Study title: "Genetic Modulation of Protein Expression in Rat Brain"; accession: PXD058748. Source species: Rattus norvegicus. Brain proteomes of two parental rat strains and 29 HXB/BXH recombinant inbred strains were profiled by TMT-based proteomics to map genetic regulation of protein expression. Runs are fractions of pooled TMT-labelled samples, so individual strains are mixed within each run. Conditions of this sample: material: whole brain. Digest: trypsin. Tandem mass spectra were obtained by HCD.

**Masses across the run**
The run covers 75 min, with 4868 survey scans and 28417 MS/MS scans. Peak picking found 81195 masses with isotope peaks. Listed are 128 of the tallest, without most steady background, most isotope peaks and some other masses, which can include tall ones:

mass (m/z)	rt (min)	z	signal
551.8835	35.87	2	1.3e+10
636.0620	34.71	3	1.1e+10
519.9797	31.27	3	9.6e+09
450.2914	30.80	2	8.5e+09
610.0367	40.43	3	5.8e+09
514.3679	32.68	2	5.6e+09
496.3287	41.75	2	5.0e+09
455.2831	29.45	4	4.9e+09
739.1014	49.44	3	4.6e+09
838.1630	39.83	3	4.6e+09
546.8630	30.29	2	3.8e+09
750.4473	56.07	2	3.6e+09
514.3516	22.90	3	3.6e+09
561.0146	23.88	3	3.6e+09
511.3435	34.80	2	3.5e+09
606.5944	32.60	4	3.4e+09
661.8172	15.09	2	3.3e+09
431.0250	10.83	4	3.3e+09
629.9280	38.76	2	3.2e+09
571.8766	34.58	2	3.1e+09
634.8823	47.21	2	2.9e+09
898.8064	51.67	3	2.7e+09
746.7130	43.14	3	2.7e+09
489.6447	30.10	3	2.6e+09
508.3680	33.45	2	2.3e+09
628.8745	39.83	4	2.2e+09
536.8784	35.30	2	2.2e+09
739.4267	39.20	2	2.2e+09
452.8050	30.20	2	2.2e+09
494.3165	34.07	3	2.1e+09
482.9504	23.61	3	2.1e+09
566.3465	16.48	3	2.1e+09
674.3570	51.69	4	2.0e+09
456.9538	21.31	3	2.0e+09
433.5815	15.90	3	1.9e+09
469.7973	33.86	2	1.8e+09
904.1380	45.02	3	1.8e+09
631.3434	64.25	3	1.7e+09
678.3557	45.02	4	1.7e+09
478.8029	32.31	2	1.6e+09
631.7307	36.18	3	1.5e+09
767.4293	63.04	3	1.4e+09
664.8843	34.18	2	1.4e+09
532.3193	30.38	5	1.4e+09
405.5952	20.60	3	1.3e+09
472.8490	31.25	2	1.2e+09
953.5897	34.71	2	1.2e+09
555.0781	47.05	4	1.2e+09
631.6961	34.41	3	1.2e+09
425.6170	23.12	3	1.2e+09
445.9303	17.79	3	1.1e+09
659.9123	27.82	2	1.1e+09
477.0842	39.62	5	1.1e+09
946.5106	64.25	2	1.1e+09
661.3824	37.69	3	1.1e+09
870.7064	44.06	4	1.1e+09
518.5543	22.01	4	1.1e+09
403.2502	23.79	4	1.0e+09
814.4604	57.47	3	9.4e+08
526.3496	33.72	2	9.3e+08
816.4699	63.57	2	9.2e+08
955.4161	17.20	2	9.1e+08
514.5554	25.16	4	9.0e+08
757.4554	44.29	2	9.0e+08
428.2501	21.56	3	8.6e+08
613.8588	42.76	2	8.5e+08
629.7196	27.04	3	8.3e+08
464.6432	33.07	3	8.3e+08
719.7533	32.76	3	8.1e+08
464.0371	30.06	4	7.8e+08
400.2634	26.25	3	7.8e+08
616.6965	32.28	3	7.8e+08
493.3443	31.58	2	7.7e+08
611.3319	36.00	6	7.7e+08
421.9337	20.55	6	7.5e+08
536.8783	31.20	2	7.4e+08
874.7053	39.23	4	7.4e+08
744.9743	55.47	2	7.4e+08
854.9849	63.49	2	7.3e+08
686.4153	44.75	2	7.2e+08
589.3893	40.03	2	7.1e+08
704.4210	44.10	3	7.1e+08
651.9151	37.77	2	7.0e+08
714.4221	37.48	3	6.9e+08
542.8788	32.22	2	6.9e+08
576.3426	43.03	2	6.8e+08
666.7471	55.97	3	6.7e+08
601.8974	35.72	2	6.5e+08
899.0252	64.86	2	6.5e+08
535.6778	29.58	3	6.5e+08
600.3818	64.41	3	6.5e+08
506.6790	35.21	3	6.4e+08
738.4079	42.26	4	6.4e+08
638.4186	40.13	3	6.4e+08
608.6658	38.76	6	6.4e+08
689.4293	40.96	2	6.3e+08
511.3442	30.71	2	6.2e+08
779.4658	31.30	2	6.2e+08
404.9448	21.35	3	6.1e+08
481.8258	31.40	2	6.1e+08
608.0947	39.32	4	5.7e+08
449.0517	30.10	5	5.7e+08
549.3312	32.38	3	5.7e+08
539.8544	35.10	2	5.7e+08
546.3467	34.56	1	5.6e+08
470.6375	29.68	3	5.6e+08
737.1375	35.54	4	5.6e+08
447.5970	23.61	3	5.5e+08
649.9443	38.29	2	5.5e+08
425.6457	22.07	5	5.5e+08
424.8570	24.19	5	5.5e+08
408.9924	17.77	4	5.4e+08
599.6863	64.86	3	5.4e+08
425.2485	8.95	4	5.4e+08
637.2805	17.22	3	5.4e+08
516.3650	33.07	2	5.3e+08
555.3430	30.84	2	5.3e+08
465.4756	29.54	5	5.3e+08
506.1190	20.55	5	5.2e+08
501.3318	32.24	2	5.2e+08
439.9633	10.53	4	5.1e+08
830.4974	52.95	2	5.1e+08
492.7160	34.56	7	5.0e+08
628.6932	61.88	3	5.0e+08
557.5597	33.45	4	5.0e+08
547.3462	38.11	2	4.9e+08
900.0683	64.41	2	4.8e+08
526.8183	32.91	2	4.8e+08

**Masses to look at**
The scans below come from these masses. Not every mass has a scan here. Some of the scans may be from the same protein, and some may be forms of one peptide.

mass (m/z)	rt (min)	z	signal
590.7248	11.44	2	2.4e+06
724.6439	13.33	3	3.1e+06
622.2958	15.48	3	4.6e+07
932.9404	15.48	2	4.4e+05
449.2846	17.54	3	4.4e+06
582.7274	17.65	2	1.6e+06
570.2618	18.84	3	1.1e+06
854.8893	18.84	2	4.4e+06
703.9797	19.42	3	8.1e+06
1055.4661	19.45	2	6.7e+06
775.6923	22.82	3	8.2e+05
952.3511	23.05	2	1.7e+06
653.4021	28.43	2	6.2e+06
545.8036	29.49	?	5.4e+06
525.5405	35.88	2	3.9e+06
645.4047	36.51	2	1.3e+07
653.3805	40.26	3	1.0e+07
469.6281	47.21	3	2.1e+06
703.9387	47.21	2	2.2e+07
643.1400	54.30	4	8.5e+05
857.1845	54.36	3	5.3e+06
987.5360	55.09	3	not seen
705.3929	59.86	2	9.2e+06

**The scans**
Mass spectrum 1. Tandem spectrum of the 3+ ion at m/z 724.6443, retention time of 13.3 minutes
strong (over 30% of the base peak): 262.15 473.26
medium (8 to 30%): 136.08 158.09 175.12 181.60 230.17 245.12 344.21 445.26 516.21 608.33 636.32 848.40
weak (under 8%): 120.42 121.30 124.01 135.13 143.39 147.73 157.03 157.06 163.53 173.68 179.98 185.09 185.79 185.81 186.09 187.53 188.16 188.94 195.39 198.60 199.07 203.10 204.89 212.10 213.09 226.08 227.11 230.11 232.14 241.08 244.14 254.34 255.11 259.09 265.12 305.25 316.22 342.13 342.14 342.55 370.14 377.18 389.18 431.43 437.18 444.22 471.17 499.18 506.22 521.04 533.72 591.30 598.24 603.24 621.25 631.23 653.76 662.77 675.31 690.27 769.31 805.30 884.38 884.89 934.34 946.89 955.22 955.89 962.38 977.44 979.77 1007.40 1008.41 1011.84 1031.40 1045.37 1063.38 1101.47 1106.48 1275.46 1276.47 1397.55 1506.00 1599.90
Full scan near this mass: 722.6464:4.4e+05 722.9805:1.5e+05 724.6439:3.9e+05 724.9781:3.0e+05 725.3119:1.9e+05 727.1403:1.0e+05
Best hit: [TMT6plex]-NEYPDEESSDRDEDSR 99%
Fragment assignments: immonium Y at 136.08, y1-NH3 at 158.09, y1 at 175.12, PD-CO internal at 185.09, PD internal at 213.09, tag ion at 230.17, EE-H2O internal at 241.08, y2-H2O at 244.14, y2-NH3 at 245.12, EE internal at 259.09, y2 at 262.15, a1 at 316.22, PDE internal at 342.13, b1 at 344.21, y3 at 377.18, y6 2+ at 389.18, a2 at 445.26, PDEE internal at 471.17, b2 at 473.26, y4 at 506.22, DRDE internal at 516.21, y9 2+ at 533.72, y10 2+ at 598.24, y5-H2O at 603.24, a3 at 608.33, y5 at 621.25, b3 at 636.32, y11-H2O 2+ at 653.76, y11 2+ at 662.77, b5 at 848.40, b14-H2O 2+ at 946.89, b14 2+ at 955.89, y8-NH3 at 962.38, b6 at 977.44, b7 at 1106.48

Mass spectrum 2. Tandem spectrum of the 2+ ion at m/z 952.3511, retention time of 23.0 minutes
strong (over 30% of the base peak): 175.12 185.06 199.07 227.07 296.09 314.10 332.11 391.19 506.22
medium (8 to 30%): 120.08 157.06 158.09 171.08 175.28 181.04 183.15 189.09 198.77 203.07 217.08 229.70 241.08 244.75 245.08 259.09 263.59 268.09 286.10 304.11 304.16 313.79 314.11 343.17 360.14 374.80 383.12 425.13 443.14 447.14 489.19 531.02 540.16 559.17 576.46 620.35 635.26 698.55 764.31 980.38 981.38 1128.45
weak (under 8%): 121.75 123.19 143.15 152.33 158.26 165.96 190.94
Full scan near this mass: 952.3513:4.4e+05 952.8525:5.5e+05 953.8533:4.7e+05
Best hit: [Acetyl]-SDSEDSNFSEEEDSER 99%
Fragment assignments: immonium F at 120.08, y1-NH3 at 158.09, y1 at 175.12, DS-H2O internal at 185.06, DS internal at 203.07, a2 at 217.08, b2-H2O at 227.07, EE-H2O internal at 241.08, b2 at 245.08, EE internal at 259.09, a3 at 304.11, y2 at 304.16, b3-H2O at 314.10, b3 at 332.11, y3 at 391.19, b4-H2O at 443.14, DSED internal at 447.14, y4-NH3 at 489.19, y4 at 506.22, y5 at 635.26, y6 at 764.31, y8 at 980.38, y8 M+1 at 981.38

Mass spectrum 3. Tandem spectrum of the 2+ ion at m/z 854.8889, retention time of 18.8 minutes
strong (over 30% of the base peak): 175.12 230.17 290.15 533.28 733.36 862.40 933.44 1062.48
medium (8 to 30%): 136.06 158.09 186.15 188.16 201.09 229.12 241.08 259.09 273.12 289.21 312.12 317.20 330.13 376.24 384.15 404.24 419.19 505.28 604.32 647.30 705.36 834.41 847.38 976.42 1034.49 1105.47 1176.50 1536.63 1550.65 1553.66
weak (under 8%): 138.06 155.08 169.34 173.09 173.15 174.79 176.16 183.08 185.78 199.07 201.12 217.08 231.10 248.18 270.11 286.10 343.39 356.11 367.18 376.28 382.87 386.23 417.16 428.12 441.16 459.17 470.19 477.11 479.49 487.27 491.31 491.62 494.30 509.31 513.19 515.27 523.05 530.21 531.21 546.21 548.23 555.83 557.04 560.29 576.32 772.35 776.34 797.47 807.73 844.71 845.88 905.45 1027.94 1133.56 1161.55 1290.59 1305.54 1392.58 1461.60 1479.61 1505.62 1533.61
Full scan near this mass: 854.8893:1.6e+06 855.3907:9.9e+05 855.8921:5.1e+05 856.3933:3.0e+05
Best hit: [TMT6plex]-SSEAEEAEVEEDR 99%
Fragment assignments: y1-NH3 at 158.09, EA-CO internal at 173.09, y1 at 175.12, EA-H2O internal at 183.08, SE-H2O internal at 199.07, EA internal at 201.09, EV-CO internal at 201.12, SE internal at 217.08, EV internal at 229.12, tag ion at 230.17, EE-CO internal at 231.10, EE-H2O internal at 241.08, EE internal at 259.09, y2-NH3 at 273.12, a1 at 289.21, y2 at 290.15, EAE-H2O internal at 312.12, b1 at 317.20, EAE internal at 330.13, a2 at 376.24, b2-H2O at 386.23, b2 at 404.24, SEAE internal at 417.16, y3 at 419.19, EAEE internal at 459.17, a3 at 505.28, b3-H2O at 515.27, y4-NH3 at 531.21, b3 at 533.28, y4 at 548.23, a4 at 576.32, b4 at 604.32, y5 at 647.30, a5 at 705.36, b5 at 733.36, y6 at 776.34, a6 at 834.41, prec-H2O 2+ at 845.88, y7 at 847.38, b6 at 862.40, a7 at 905.45, b7 at 933.44, y8 at 976.42, a8 at 1034.49, b8 at 1062.48, y9 at 1105.47, a9 at 1133.56, b9 at 1161.55, y10 at 1176.50, b10 at 1290.59, y11 at 1305.54, y12 at 1392.58

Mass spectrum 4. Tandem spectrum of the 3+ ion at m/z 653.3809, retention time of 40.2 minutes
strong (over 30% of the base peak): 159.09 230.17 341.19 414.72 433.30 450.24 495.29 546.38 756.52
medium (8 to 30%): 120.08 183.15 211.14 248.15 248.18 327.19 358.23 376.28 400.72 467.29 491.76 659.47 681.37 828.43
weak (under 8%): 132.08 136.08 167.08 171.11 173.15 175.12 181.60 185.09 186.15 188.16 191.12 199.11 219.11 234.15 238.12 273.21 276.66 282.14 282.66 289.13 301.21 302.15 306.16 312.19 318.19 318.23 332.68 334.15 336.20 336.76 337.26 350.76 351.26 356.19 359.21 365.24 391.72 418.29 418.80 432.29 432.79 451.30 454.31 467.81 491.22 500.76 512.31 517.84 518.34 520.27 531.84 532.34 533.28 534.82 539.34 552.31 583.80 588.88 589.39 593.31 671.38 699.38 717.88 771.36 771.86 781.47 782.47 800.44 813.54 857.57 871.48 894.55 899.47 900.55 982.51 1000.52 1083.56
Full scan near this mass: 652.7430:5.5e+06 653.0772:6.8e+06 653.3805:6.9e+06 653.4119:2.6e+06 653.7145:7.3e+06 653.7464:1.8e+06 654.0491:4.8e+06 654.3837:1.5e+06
Best hit: [TMT6plex]-AGHWFATTTPIIGK[TMT6plex] 99%
Fragment assignments: immonium F at 120.08, immonium W at 159.09, IG internal at 171.11, PI-CO internal at 183.15, FA-CO internal at 191.12, TP internal at 199.11, PI internal at 211.14, FA internal at 219.11, tag ion at 230.17, b3 2+ at 248.15, a1 at 273.21, b1 at 301.21, WF-CO internal at 306.16, TPI internal at 312.19, WF internal at 334.15, b4 2+ at 341.19, b2 at 358.23, y1 at 376.28, b5 2+ at 414.72, y2 at 433.30, b6 2+ at 450.24, a3 at 467.29, b7-H2O 2+ at 491.76, b3 at 495.29, b7 2+ at 500.76, y3 at 546.38, y4 at 659.47, b4 at 681.37, y5 at 756.52, a5 at 800.44, b5 at 828.43, y6 at 857.57, a6 at 871.48, b6 at 899.47, b7-H2O at 982.51, b7 at 1000.52, b8-H2O at 1083.56

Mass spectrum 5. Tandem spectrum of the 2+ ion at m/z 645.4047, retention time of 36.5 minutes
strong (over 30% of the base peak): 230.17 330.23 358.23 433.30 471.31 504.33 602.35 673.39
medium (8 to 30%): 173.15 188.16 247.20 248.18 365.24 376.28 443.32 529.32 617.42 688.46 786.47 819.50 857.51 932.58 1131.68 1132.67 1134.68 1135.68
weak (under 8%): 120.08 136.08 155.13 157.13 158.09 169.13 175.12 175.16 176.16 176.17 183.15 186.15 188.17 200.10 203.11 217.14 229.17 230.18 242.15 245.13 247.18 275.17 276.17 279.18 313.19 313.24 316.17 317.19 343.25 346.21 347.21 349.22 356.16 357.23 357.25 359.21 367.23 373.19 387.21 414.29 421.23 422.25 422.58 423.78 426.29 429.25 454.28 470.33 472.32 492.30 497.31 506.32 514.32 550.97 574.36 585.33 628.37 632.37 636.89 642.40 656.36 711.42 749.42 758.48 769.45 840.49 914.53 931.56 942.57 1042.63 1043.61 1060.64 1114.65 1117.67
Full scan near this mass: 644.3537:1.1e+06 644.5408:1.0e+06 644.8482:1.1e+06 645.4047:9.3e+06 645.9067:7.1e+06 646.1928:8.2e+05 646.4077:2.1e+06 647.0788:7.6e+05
Best hit: [TMT6plex]-QLMALAGK[TMT6plex] 99%
Fragment assignments: LM-CO internal at 217.14, tag ion at 230.17, LAG internal at 242.15, LM internal at 245.13, ALAG internal at 313.19, LMA internal at 316.17, a1 at 330.23, b1 at 358.23, y1 at 376.28, MALA internal at 387.21, LMAL internal at 429.25, y2 at 433.30, a2 at 443.32, b2-NH3 at 454.28, b2 at 471.31, y3 at 504.33, a3 at 574.36, b3-NH3 at 585.33, b3 at 602.35, y4 at 617.42, prec-NH3 2+ at 636.89, b4-NH3 at 656.36, b4 at 673.39, y5 at 688.46, a5 at 758.48, b5-NH3 at 769.45, b5 at 786.47, y6 at 819.50, b6-NH3 at 840.49, b6 at 857.51, b7 at 914.53, y7 at 932.58

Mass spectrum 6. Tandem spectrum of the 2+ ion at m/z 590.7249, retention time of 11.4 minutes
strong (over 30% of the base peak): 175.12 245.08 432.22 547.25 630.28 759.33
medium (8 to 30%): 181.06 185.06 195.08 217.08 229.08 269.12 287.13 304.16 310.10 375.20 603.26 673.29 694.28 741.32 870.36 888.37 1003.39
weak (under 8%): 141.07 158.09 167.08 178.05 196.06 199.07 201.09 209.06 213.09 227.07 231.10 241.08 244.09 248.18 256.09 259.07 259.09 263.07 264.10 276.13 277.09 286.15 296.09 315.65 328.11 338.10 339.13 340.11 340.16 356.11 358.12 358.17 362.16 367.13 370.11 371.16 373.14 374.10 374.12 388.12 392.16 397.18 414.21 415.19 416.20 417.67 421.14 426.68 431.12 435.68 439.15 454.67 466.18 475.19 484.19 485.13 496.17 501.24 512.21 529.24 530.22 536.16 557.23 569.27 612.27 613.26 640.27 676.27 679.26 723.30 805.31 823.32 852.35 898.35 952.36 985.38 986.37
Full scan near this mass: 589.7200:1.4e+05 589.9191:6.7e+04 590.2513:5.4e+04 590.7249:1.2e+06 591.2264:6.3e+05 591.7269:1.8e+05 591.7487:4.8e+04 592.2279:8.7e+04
Best hit: [Acetyl]-ADEEM[Oxidation]DGAER 99%
Fragment assignments: y1-NH3 at 158.09, y1 at 175.12, a2 at 201.09, DE-CO internal at 217.08, DE-H2O internal at 227.07, b2 at 229.08, EE-CO internal at 231.10, EE-H2O internal at 241.08, DGA internal at 244.09, DE internal at 245.08, EM[Oxidation]-H2O internal at 259.07, EE internal at 259.09, M[Oxidation]D internal at 263.07, EM[Oxidation] internal at 277.09, y2-H2O at 286.15, y2-NH3 at 287.13, y2 at 304.16, y6-NH3 2+ at 339.13, b3-H2O at 340.11, DEE-H2O internal at 356.11, b3 at 358.12, y3-NH3 at 358.17, DGAE internal at 373.14, DEE internal at 374.12, y3 at 375.20, y4-H2O at 414.21, y4-NH3 at 415.19, y4 at 432.22, y5-H2O at 529.24, y5-NH3 at 530.22, y5 at 547.25, y6-CH4SO at 630.28, y6-H2O at 676.27, y6 at 694.28, y7-CH4SO at 759.33, y7-H2O at 805.31, y7 at 823.32, y8-CH4SO at 888.37, y8 at 952.36, y9-CH4SO at 1003.39

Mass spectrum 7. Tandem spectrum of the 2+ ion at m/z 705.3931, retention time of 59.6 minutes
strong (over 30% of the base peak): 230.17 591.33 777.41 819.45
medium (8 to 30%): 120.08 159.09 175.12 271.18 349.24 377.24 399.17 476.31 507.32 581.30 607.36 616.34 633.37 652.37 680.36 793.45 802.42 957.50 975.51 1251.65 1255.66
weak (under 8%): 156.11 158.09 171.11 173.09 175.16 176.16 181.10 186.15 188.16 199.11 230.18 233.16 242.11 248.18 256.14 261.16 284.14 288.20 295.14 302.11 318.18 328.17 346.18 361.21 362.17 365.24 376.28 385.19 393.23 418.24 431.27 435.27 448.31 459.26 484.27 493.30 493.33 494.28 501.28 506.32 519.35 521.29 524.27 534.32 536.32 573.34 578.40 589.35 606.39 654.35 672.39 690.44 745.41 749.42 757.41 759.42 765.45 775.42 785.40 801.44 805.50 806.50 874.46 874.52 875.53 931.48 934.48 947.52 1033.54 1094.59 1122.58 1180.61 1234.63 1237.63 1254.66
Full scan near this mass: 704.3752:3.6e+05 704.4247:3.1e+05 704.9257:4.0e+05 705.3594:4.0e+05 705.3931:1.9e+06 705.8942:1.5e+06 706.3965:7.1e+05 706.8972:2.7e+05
Best hit: [TMT6plex]-FVDWPTFLR 99%
Fragment assignments: immonium F at 120.08, y1-NH3 at 158.09, immonium W at 159.09, PT-CO internal at 171.11, y1 at 175.12, PT-H2O internal at 181.10, PT internal at 199.11, tag ion at 230.17, FL-CO internal at 233.16, WP-CO internal at 256.14, FL internal at 261.16, y2-NH3 at 271.18, WP internal at 284.14, y2 at 288.20, DW internal at 302.11, PTF-H2O internal at 328.17, PTF internal at 346.18, a1 at 349.24, b1 at 377.24, WPT internal at 385.19, DWP internal at 399.17, y3-NH3 at 418.24, y3 at 435.27, a2 at 448.31, PTFL internal at 459.26, b2 at 476.31, y4 at 536.32, b3 at 591.33, y5-NH3 at 616.34, y5 at 633.37, a4 at 749.42, b4 at 777.41, y6-H2O at 801.44, y6-NH3 at 802.42, y6 at 819.45, b5 at 874.46, y7 at 934.48, a6 at 947.52, b6-H2O at 957.50, b6 at 975.51, y8 at 1033.54, a7 at 1094.59, b7 at 1122.58

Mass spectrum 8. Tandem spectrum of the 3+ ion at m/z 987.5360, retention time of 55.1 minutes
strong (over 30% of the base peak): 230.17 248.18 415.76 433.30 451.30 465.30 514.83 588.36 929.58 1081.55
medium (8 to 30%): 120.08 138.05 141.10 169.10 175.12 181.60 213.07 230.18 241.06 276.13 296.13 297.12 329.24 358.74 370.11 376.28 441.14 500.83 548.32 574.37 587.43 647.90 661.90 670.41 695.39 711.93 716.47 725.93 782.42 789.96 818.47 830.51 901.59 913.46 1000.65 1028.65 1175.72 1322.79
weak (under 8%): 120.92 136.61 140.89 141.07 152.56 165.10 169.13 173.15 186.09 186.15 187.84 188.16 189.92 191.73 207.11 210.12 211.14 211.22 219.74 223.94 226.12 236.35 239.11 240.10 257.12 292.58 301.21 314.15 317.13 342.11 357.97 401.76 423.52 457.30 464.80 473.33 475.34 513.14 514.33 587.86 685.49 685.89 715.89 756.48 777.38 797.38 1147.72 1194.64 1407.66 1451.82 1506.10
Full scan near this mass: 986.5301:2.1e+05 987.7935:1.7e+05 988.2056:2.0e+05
Best hit: [TMT6plex]-K[TMT6plex]ENVVFFQQGMLPAMSFDGK[TMT6plex] 99%
Fragment assignments: immonium F at 120.08, PA-CO internal at 141.10, PA internal at 169.10, QG internal at 186.09, LP internal at 211.14, tag ion at 230.17, QQ internal at 257.12, FQ internal at 276.13, QQG internal at 314.15, QGM internal at 317.13, b2 2+ at 358.74, y1 at 376.28, b3 2+ at 415.76, y2 at 433.30, b4 2+ at 465.30, b5 2+ at 514.83, y3 at 548.32, b1 at 587.43, b6 2+ at 588.36, b7 2+ at 661.90, y4 at 695.39, b2 at 716.47, b8 2+ at 725.93, y5 at 782.42, b9 2+ at 789.96, b10 2+ at 818.47, b3 at 830.51, a4 at 901.59, y6 at 913.46, b4 at 929.58, a5 at 1000.65, b5 at 1028.65, y8 at 1081.55, a6 at 1147.72, b6 at 1175.72, y9 at 1194.64, b7 at 1322.79

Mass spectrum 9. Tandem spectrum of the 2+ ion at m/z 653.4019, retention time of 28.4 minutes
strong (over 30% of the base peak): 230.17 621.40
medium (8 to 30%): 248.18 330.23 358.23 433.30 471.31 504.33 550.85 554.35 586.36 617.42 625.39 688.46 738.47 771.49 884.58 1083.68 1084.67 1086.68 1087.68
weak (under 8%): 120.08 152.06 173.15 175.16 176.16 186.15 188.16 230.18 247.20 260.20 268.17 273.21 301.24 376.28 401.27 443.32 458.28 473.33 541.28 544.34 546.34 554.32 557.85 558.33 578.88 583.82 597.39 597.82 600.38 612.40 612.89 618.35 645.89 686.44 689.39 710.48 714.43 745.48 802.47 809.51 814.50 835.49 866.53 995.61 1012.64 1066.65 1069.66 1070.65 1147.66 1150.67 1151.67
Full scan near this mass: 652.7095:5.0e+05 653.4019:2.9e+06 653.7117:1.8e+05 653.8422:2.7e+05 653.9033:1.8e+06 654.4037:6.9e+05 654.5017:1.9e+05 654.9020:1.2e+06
Relative to scan 5, the neutral mass is about 15.99 Da heavier. The peaks in common include scan 5's b1, b2, y1, y2, y3, y4 and y5. Moved by the same mass: that scan's b3 to 618.35, b4 to 689.39, b5 to 802.47, y6 to 835.49.
Best hit: [TMT6plex]-QLM[Oxidation]ALAGK[TMT6plex] 99%
Fragment assignments: tag ion at 230.17, a1 at 330.23, b1 at 358.23, y1 at 376.28, y2 at 433.30, a2 at 443.32, b2 at 471.31, y3 at 504.33, b3-CH4SO at 554.35, y4 at 617.42, b3 at 618.35, prec-CH4SO 2+ at 621.40, b4-CH4SO at 625.39, y5 at 688.46, b4 at 689.39, b5-CH4SO at 738.47, y6-CH4SO at 771.49, b5 at 802.47, b6-CH4SO at 809.51, y6 at 835.49, b7-CH4SO at 866.53, y7-CH4SO at 884.58

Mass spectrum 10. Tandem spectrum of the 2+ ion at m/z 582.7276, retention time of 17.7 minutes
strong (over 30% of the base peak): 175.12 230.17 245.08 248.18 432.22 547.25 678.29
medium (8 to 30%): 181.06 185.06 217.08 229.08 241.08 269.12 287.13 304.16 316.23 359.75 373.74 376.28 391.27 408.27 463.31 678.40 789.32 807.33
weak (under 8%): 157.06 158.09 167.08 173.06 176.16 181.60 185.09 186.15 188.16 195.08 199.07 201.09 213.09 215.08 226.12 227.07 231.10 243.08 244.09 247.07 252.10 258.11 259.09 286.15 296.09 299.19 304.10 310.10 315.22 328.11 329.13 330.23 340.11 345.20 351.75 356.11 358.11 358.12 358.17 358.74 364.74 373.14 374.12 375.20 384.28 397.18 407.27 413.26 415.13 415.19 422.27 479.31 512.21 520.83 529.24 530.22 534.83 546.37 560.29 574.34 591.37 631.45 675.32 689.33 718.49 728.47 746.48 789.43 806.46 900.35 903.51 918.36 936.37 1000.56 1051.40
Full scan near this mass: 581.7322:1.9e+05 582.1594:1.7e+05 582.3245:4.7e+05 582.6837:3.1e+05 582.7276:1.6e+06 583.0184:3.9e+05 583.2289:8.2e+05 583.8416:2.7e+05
Relative to scan 6, this peptide measures about 15.99 Da lighter. Recurring here: scan 6's b2, b3, y1, y2, y3, y4 and y5. Moved by the same mass: that scan's y6 to 678.29, y7 to 807.33, y8 to 936.37.
Best hit: [Acetyl]-ADEEMDGAER 99%
Fragment assignments: y1-NH3 at 158.09, y1 at 175.12, a2 at 201.09, b2 at 229.08, DGA internal at 244.09, GAE internal at 258.11, y2-H2O at 286.15, y2-NH3 at 287.13, MDG internal at 304.10, y2 at 304.16, b3-H2O at 340.11, DEE-H2O internal at 356.11, b3 at 358.12, y3-NH3 at 358.17, DGAE internal at 373.14, DEE internal at 374.12, y3 at 375.20, y4-NH3 at 415.19, y4 at 432.22, y5-H2O at 529.24, y5-NH3 at 530.22, y5 at 547.25, y6 at 678.29, y7-H2O at 789.32, y7 at 807.33, y8-H2O at 918.36, y8 at 936.37, y9 at 1051.40

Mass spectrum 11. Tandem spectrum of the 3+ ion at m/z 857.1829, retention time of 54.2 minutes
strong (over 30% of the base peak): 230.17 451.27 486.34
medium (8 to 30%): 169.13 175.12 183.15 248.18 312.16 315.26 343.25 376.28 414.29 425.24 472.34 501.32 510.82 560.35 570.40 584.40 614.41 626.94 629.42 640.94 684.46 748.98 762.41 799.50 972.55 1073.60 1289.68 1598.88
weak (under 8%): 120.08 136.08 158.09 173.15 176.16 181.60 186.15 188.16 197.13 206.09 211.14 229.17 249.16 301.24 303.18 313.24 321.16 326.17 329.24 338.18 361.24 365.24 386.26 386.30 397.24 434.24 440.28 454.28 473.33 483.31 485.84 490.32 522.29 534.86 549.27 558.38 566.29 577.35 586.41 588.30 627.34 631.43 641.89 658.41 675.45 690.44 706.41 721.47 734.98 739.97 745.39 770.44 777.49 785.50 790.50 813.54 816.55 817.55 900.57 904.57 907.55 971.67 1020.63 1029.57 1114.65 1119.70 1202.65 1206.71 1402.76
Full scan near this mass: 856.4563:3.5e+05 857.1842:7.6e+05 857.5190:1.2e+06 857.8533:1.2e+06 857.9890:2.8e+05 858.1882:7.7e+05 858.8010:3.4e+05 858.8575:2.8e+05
Best hit: [TMT6plex]-IASIK[TMT6plex]PVISETPLPVDLYR 99%
Fragment assignments: immonium Y at 136.08, y1-NH3 at 158.09, PV-CO internal at 169.13, y1 at 175.12, PL-CO internal at 183.15, PV internal at 197.13, PL internal at 211.14, tag ion at 230.17, PVD internal at 312.16, a1 at 315.26, y2-NH3 at 321.16, y2 at 338.18, b1 at 343.25, a2 at 386.30, PVIS internal at 397.24, b2 at 414.29, LPVD internal at 425.24, y3-NH3 at 434.24, y3 at 451.27, a3 at 473.33, b3-H2O at 483.31, b5 2+ at 486.34, b3 at 501.32, PLPVD internal at 522.29, b6 2+ at 534.86, y4-NH3 at 549.27, SIK[TMT6plex] internal at 558.38, y4 at 566.29, b7 2+ at 584.40, a4 at 586.41, PVDLY internal at 588.30, b4 at 614.41, PVISET internal at 627.34, ASIK[TMT6plex] internal at 629.42, b8 2+ at 640.94, b9-H2O 2+ at 675.45, b9 2+ at 684.46, b10-H2O 2+ at 739.97, y6-NH3 at 745.39, b10 2+ at 748.98, y6 at 762.41, b11-H2O 2+ at 790.50, b11 2+ at 799.50, b13 2+ at 904.57, b5 at 971.67, y8 at 972.55, y9 at 1073.60, y10 at 1202.65, y11 at 1289.68, y12 at 1402.76, y14 at 1598.88

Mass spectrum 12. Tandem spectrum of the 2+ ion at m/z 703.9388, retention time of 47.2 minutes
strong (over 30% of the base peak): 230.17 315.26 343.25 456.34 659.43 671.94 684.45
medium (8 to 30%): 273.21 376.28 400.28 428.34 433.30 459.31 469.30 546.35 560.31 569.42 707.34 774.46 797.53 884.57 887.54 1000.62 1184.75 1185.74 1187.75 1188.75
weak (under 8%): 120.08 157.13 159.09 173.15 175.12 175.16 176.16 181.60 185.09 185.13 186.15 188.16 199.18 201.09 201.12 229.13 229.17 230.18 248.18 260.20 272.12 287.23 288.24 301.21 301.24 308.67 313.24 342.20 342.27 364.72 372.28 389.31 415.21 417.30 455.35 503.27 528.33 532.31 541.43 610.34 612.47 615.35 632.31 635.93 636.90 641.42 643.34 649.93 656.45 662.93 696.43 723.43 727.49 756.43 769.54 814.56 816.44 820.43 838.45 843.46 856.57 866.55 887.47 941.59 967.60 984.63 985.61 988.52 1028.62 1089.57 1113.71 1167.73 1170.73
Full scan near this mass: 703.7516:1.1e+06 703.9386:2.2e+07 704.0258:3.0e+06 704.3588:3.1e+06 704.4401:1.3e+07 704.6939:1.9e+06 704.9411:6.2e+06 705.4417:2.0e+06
Best hit: [TMT6plex]-LILDLSM[Oxidation]K[TMT6plex] 99%
Fragment assignments: tag ion at 230.17, a1 at 315.26, ILD internal at 342.20, b1 at 343.25, y1 at 376.28, a2 at 428.34, b2 at 456.34, y2-CH4SO at 459.31, a3 at 541.43, y3-CH4SO at 546.35, b3 at 569.42, y3 at 610.34, a4 at 656.45, y4-CH4SO at 659.43, prec-CH4SO 2+ at 671.94, b4 at 684.45, y4 at 723.43, a5 at 769.54, y5-CH4SO at 774.46, b5 at 797.53, y5 at 838.45, a6 at 856.57, b6-H2O at 866.55, b6 at 884.57, y6-CH4SO at 887.54, b7-CH4SO at 967.60, y7-CH4SO at 1000.62
Apparently also in the isolation window: [TMT6plex]-AVC[Carbamidomethyl]M[Oxidation]LSNTTAIAEAWAR, charge 3, m/z 704.02; its peaks: y1 at 175.12, b2 at 400.28, y4 at 503.27, b3 at 560.31, y5 at 632.31, b4 at 707.34, y7 at 816.44, b5 at 820.43, y8 at 887.47, y9 at 988.52, y10 at 1089.57

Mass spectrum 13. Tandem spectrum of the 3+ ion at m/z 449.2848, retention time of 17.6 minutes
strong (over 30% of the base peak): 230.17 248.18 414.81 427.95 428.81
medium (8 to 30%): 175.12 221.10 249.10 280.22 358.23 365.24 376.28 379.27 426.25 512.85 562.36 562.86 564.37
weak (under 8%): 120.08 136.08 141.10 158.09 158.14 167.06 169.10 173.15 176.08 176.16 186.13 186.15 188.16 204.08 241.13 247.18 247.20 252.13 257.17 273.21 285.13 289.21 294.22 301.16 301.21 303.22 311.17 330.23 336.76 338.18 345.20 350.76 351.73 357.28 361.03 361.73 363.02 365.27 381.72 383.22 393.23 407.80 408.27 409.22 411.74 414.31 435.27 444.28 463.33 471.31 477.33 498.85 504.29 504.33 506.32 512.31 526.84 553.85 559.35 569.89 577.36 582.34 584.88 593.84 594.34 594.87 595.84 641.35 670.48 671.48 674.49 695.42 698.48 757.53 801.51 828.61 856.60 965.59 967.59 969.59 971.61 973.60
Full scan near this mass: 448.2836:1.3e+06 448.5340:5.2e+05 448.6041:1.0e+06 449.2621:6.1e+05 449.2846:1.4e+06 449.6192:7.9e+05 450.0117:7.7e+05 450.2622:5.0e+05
Best hit: [TMT6plex]-K[TMT6plex]LGVPAM[Oxidation]R 99%
Fragment assignments: y1-NH3 at 158.09, y1 at 175.12, tag ion at 230.17, b1 2+ at 294.22, b2 2+ at 350.76, b3 2+ at 379.27, y4-CH4SO at 426.25, prec-CH4SO 3+ at 427.95, b4 2+ at 428.81, b5 2+ at 477.33, b6-NH3 2+ at 504.33, b6 2+ at 512.85, y6-CH4SO at 582.34, y7-CH4SO at 695.42, b3 at 757.53, a4 at 828.61, b4 at 856.60

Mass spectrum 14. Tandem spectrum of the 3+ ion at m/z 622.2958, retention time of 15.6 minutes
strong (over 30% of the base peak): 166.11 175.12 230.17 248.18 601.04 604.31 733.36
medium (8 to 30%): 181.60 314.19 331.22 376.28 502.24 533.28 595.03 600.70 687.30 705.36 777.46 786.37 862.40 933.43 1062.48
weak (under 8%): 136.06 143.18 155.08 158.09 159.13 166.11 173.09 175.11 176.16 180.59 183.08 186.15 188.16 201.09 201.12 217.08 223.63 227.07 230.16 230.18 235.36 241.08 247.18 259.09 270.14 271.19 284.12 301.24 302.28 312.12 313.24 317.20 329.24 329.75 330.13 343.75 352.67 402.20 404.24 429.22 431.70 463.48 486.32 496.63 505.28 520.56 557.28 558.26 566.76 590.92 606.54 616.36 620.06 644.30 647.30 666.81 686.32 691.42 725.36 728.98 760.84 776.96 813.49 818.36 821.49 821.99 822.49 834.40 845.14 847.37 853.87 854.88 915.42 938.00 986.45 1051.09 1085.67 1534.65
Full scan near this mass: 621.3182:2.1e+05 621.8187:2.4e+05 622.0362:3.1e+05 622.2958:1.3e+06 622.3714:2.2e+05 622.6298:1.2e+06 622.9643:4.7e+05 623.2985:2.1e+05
Against scan 3, this peptide measures about 156.10 Da heavier. Shared peaks include scan 3's b2, b3, b4, b5, b6, b7, b8 and y1.
Best hit: [TMT6plex]-SSEAEEAEVEEDRR 99%
Fragment assignments: y1-NH3 at 158.09, y2 2+ at 166.11, EA-CO internal at 173.09, y1 at 175.12, EA-H2O internal at 183.08, EA internal at 201.09, SE internal at 217.08, y3 2+ at 223.63, tag ion at 230.17, EE-H2O internal at 241.08, EE internal at 259.09, EAE-H2O internal at 312.12, y2-NH3 at 314.19, b1 at 317.20, EAE internal at 330.13, y2 at 331.22, y5 2+ at 352.67, y6 2+ at 402.20, b2 at 404.24, y3-NH3 at 429.22, y8 2+ at 502.24, a3 at 505.28, b3 at 533.28, y4-H2O at 557.28, y4-NH3 at 558.26, y9 2+ at 566.76, b4 at 604.31, y11 2+ at 666.81, y5-H2O at 686.32, y5-NH3 at 687.30, a5 at 705.36, b5 at 733.36, y6-NH3 at 786.37, a6 at 834.40, b6 at 862.40, b7-H2O at 915.42, b7 at 933.43, y8-NH3 at 986.45, b8 at 1062.48, b12 at 1534.65

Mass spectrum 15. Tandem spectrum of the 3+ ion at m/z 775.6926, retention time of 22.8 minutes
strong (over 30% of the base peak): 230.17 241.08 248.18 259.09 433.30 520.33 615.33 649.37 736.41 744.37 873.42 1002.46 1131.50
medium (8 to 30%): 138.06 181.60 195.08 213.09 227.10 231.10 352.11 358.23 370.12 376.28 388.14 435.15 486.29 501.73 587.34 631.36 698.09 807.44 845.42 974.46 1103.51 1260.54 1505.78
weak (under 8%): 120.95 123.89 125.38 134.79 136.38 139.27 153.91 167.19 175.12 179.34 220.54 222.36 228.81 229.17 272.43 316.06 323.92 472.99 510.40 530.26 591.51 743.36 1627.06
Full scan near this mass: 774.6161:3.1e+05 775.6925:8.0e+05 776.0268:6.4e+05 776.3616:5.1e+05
Best hit: [TMT6plex]-QQEEEEEEEEASESGK[TMT6plex] 99%
Fragment assignments: tag ion at 230.17, EE-CO internal at 231.10, EE-H2O internal at 241.08, EE internal at 259.09, b1 at 358.23, EEE-H2O internal at 370.12, y1 at 376.28, EEE internal at 388.14, y2 at 433.30, b2 at 486.29, y3 at 520.33, a3 at 587.34, b3 at 615.33, y4-H2O at 631.36, y4 at 649.37, y5 at 736.41, b4 at 744.37, y6 at 807.44, a5 at 845.42, b5 at 873.42, a6 at 974.46, b6 at 1002.46, a7 at 1103.51, b7 at 1131.50, b8 at 1260.54

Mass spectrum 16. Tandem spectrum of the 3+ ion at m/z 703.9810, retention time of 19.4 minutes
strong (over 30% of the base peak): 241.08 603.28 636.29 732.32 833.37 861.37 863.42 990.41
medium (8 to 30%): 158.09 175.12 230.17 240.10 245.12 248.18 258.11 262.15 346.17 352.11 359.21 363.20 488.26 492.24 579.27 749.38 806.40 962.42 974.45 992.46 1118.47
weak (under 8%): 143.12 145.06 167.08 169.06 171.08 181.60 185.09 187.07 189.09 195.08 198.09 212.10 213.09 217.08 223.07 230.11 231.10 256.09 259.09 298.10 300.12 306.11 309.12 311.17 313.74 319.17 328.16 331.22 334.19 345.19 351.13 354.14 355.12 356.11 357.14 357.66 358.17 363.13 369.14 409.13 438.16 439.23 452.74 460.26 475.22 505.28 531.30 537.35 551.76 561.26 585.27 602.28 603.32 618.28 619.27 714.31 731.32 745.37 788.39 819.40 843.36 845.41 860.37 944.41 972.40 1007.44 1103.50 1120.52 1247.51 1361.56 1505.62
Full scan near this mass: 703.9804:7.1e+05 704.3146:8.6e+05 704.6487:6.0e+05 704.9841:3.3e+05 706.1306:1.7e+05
Best hit: [TMT6plex]-EEDEEEQEGGLGSETSR 99%
Fragment assignments: GS internal at 145.06, y1-NH3 at 158.09, EG-H2O internal at 169.06, TS-H2O internal at 171.08, y1 at 175.12, EG internal at 187.07, TS internal at 189.09, ET-H2O internal at 213.09, SE internal at 217.08, EQ-CO internal at 230.11, tag ion at 230.17, ET internal at 231.10, EQ-H2O internal at 240.10, EE-H2O internal at 241.08, y2-NH3 at 245.12, EQ internal at 258.11, EE internal at 259.09, y2 at 262.15, a1 at 331.22, y3-H2O at 345.19, y3-NH3 at 346.17, b1 at 359.21, y3 at 363.20, a2 at 460.26, y4-NH3 at 475.22, b2 at 488.26, y4 at 492.24, y11-H2O 2+ at 551.76, y5-H2O at 561.26, y5 at 579.27, b3-H2O at 585.27, b3 at 603.28, y6-H2O at 618.28, y6-NH3 at 619.27, y6 at 636.29, b4-H2O at 714.31, b4 at 732.32, y7 at 749.38, y8-H2O at 788.39, y8 at 806.40, a5 at 833.37, b5-H2O at 843.36, y9-H2O at 845.41, b5 at 861.37, y9 at 863.42, a6 at 962.42, b6-H2O at 972.40, y10-H2O at 974.45, b6 at 990.41, y10 at 992.46, y11-NH3 at 1103.50, b7 at 1118.47, y11 at 1120.52, b8 at 1247.51, b10 at 1361.56

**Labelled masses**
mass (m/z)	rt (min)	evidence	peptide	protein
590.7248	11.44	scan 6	[Acetyl]-ADEEM[Oxidation]DGAER	Ubr1
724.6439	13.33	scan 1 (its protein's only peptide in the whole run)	[TMT6plex]-NEYPDEESSDRDEDSR	Slc7a6os (rests on one peptide)
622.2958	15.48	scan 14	[TMT6plex]-SSEAEEAEVEEDRR	Supt5h
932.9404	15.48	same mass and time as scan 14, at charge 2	[TMT6plex]-SSEAEEAEVEEDRR	Supt5h
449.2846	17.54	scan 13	[TMT6plex]-K[TMT6plex]LGVPAM[Oxidation]R	Map4
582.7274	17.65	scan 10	[Acetyl]-ADEEMDGAER	Ubr1
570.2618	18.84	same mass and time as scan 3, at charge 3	[TMT6plex]-SSEAEEAEVEEDR	Supt5h
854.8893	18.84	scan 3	[TMT6plex]-SSEAEEAEVEEDR	Supt5h
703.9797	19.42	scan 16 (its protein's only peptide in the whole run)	[TMT6plex]-EEDEEEQEGGLGSETSR	Cfdp1 (rests on one peptide)
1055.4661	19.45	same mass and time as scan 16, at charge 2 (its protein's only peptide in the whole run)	[TMT6plex]-EEDEEEQEGGLGSETSR	Cfdp1 (rests on one peptide)
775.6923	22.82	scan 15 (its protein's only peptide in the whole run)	[TMT6plex]-QQEEEEEEEEASESGK[TMT6plex]	Dhx16 (rests on one peptide)
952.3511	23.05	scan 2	[Acetyl]-SDSEDSNFSEEEDSER	Supt5h
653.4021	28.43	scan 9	[TMT6plex]-QLM[Oxidation]ALAGK[TMT6plex]	Map4
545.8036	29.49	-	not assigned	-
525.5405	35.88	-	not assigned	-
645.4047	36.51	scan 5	[TMT6plex]-QLMALAGK[TMT6plex]	Map4
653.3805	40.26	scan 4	[TMT6plex]-AGHWFATTTPIIGK[TMT6plex]	Tenm2
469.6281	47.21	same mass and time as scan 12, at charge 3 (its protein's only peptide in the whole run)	[TMT6plex]-LILDLSM[Oxidation]K[TMT6plex]	Sms (rests on one peptide)
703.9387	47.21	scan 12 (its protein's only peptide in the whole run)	[TMT6plex]-LILDLSM[Oxidation]K[TMT6plex]	Sms (rests on one peptide)
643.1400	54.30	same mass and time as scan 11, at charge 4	[TMT6plex]-IASIK[TMT6plex]PVISETPLPVDLYR	Tenm2
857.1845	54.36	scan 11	[TMT6plex]-IASIK[TMT6plex]PVISETPLPVDLYR	Tenm2
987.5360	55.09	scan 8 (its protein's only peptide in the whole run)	[TMT6plex]-K[TMT6plex]ENVVFFQQGMLPAMSFDGK[TMT6plex]	Uap1 (rests on one peptide)
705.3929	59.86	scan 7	[TMT6plex]-FVDWPTFLR	Phf24

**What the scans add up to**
- Scans 2, 3 and 14: 3 peptides of Transcription elongation factor SPT5 (Supt5h, A0A8I5ZR84). These scans cover residues 2-31 of its 1163 residues.
- Scans 4 and 11: 2 peptides of Teneurin-2 (Tenm2, Q9R1K2). These scans cover residues 2100-2118 and 2557-2570 of its 2774 residues.
- Scans 5, 9 and 13: 2 peptides of Microtubule-associated protein (Map4, A0A8I5ZRQ1). These scans cover residues 349-356 and 461-468 of its 904 residues.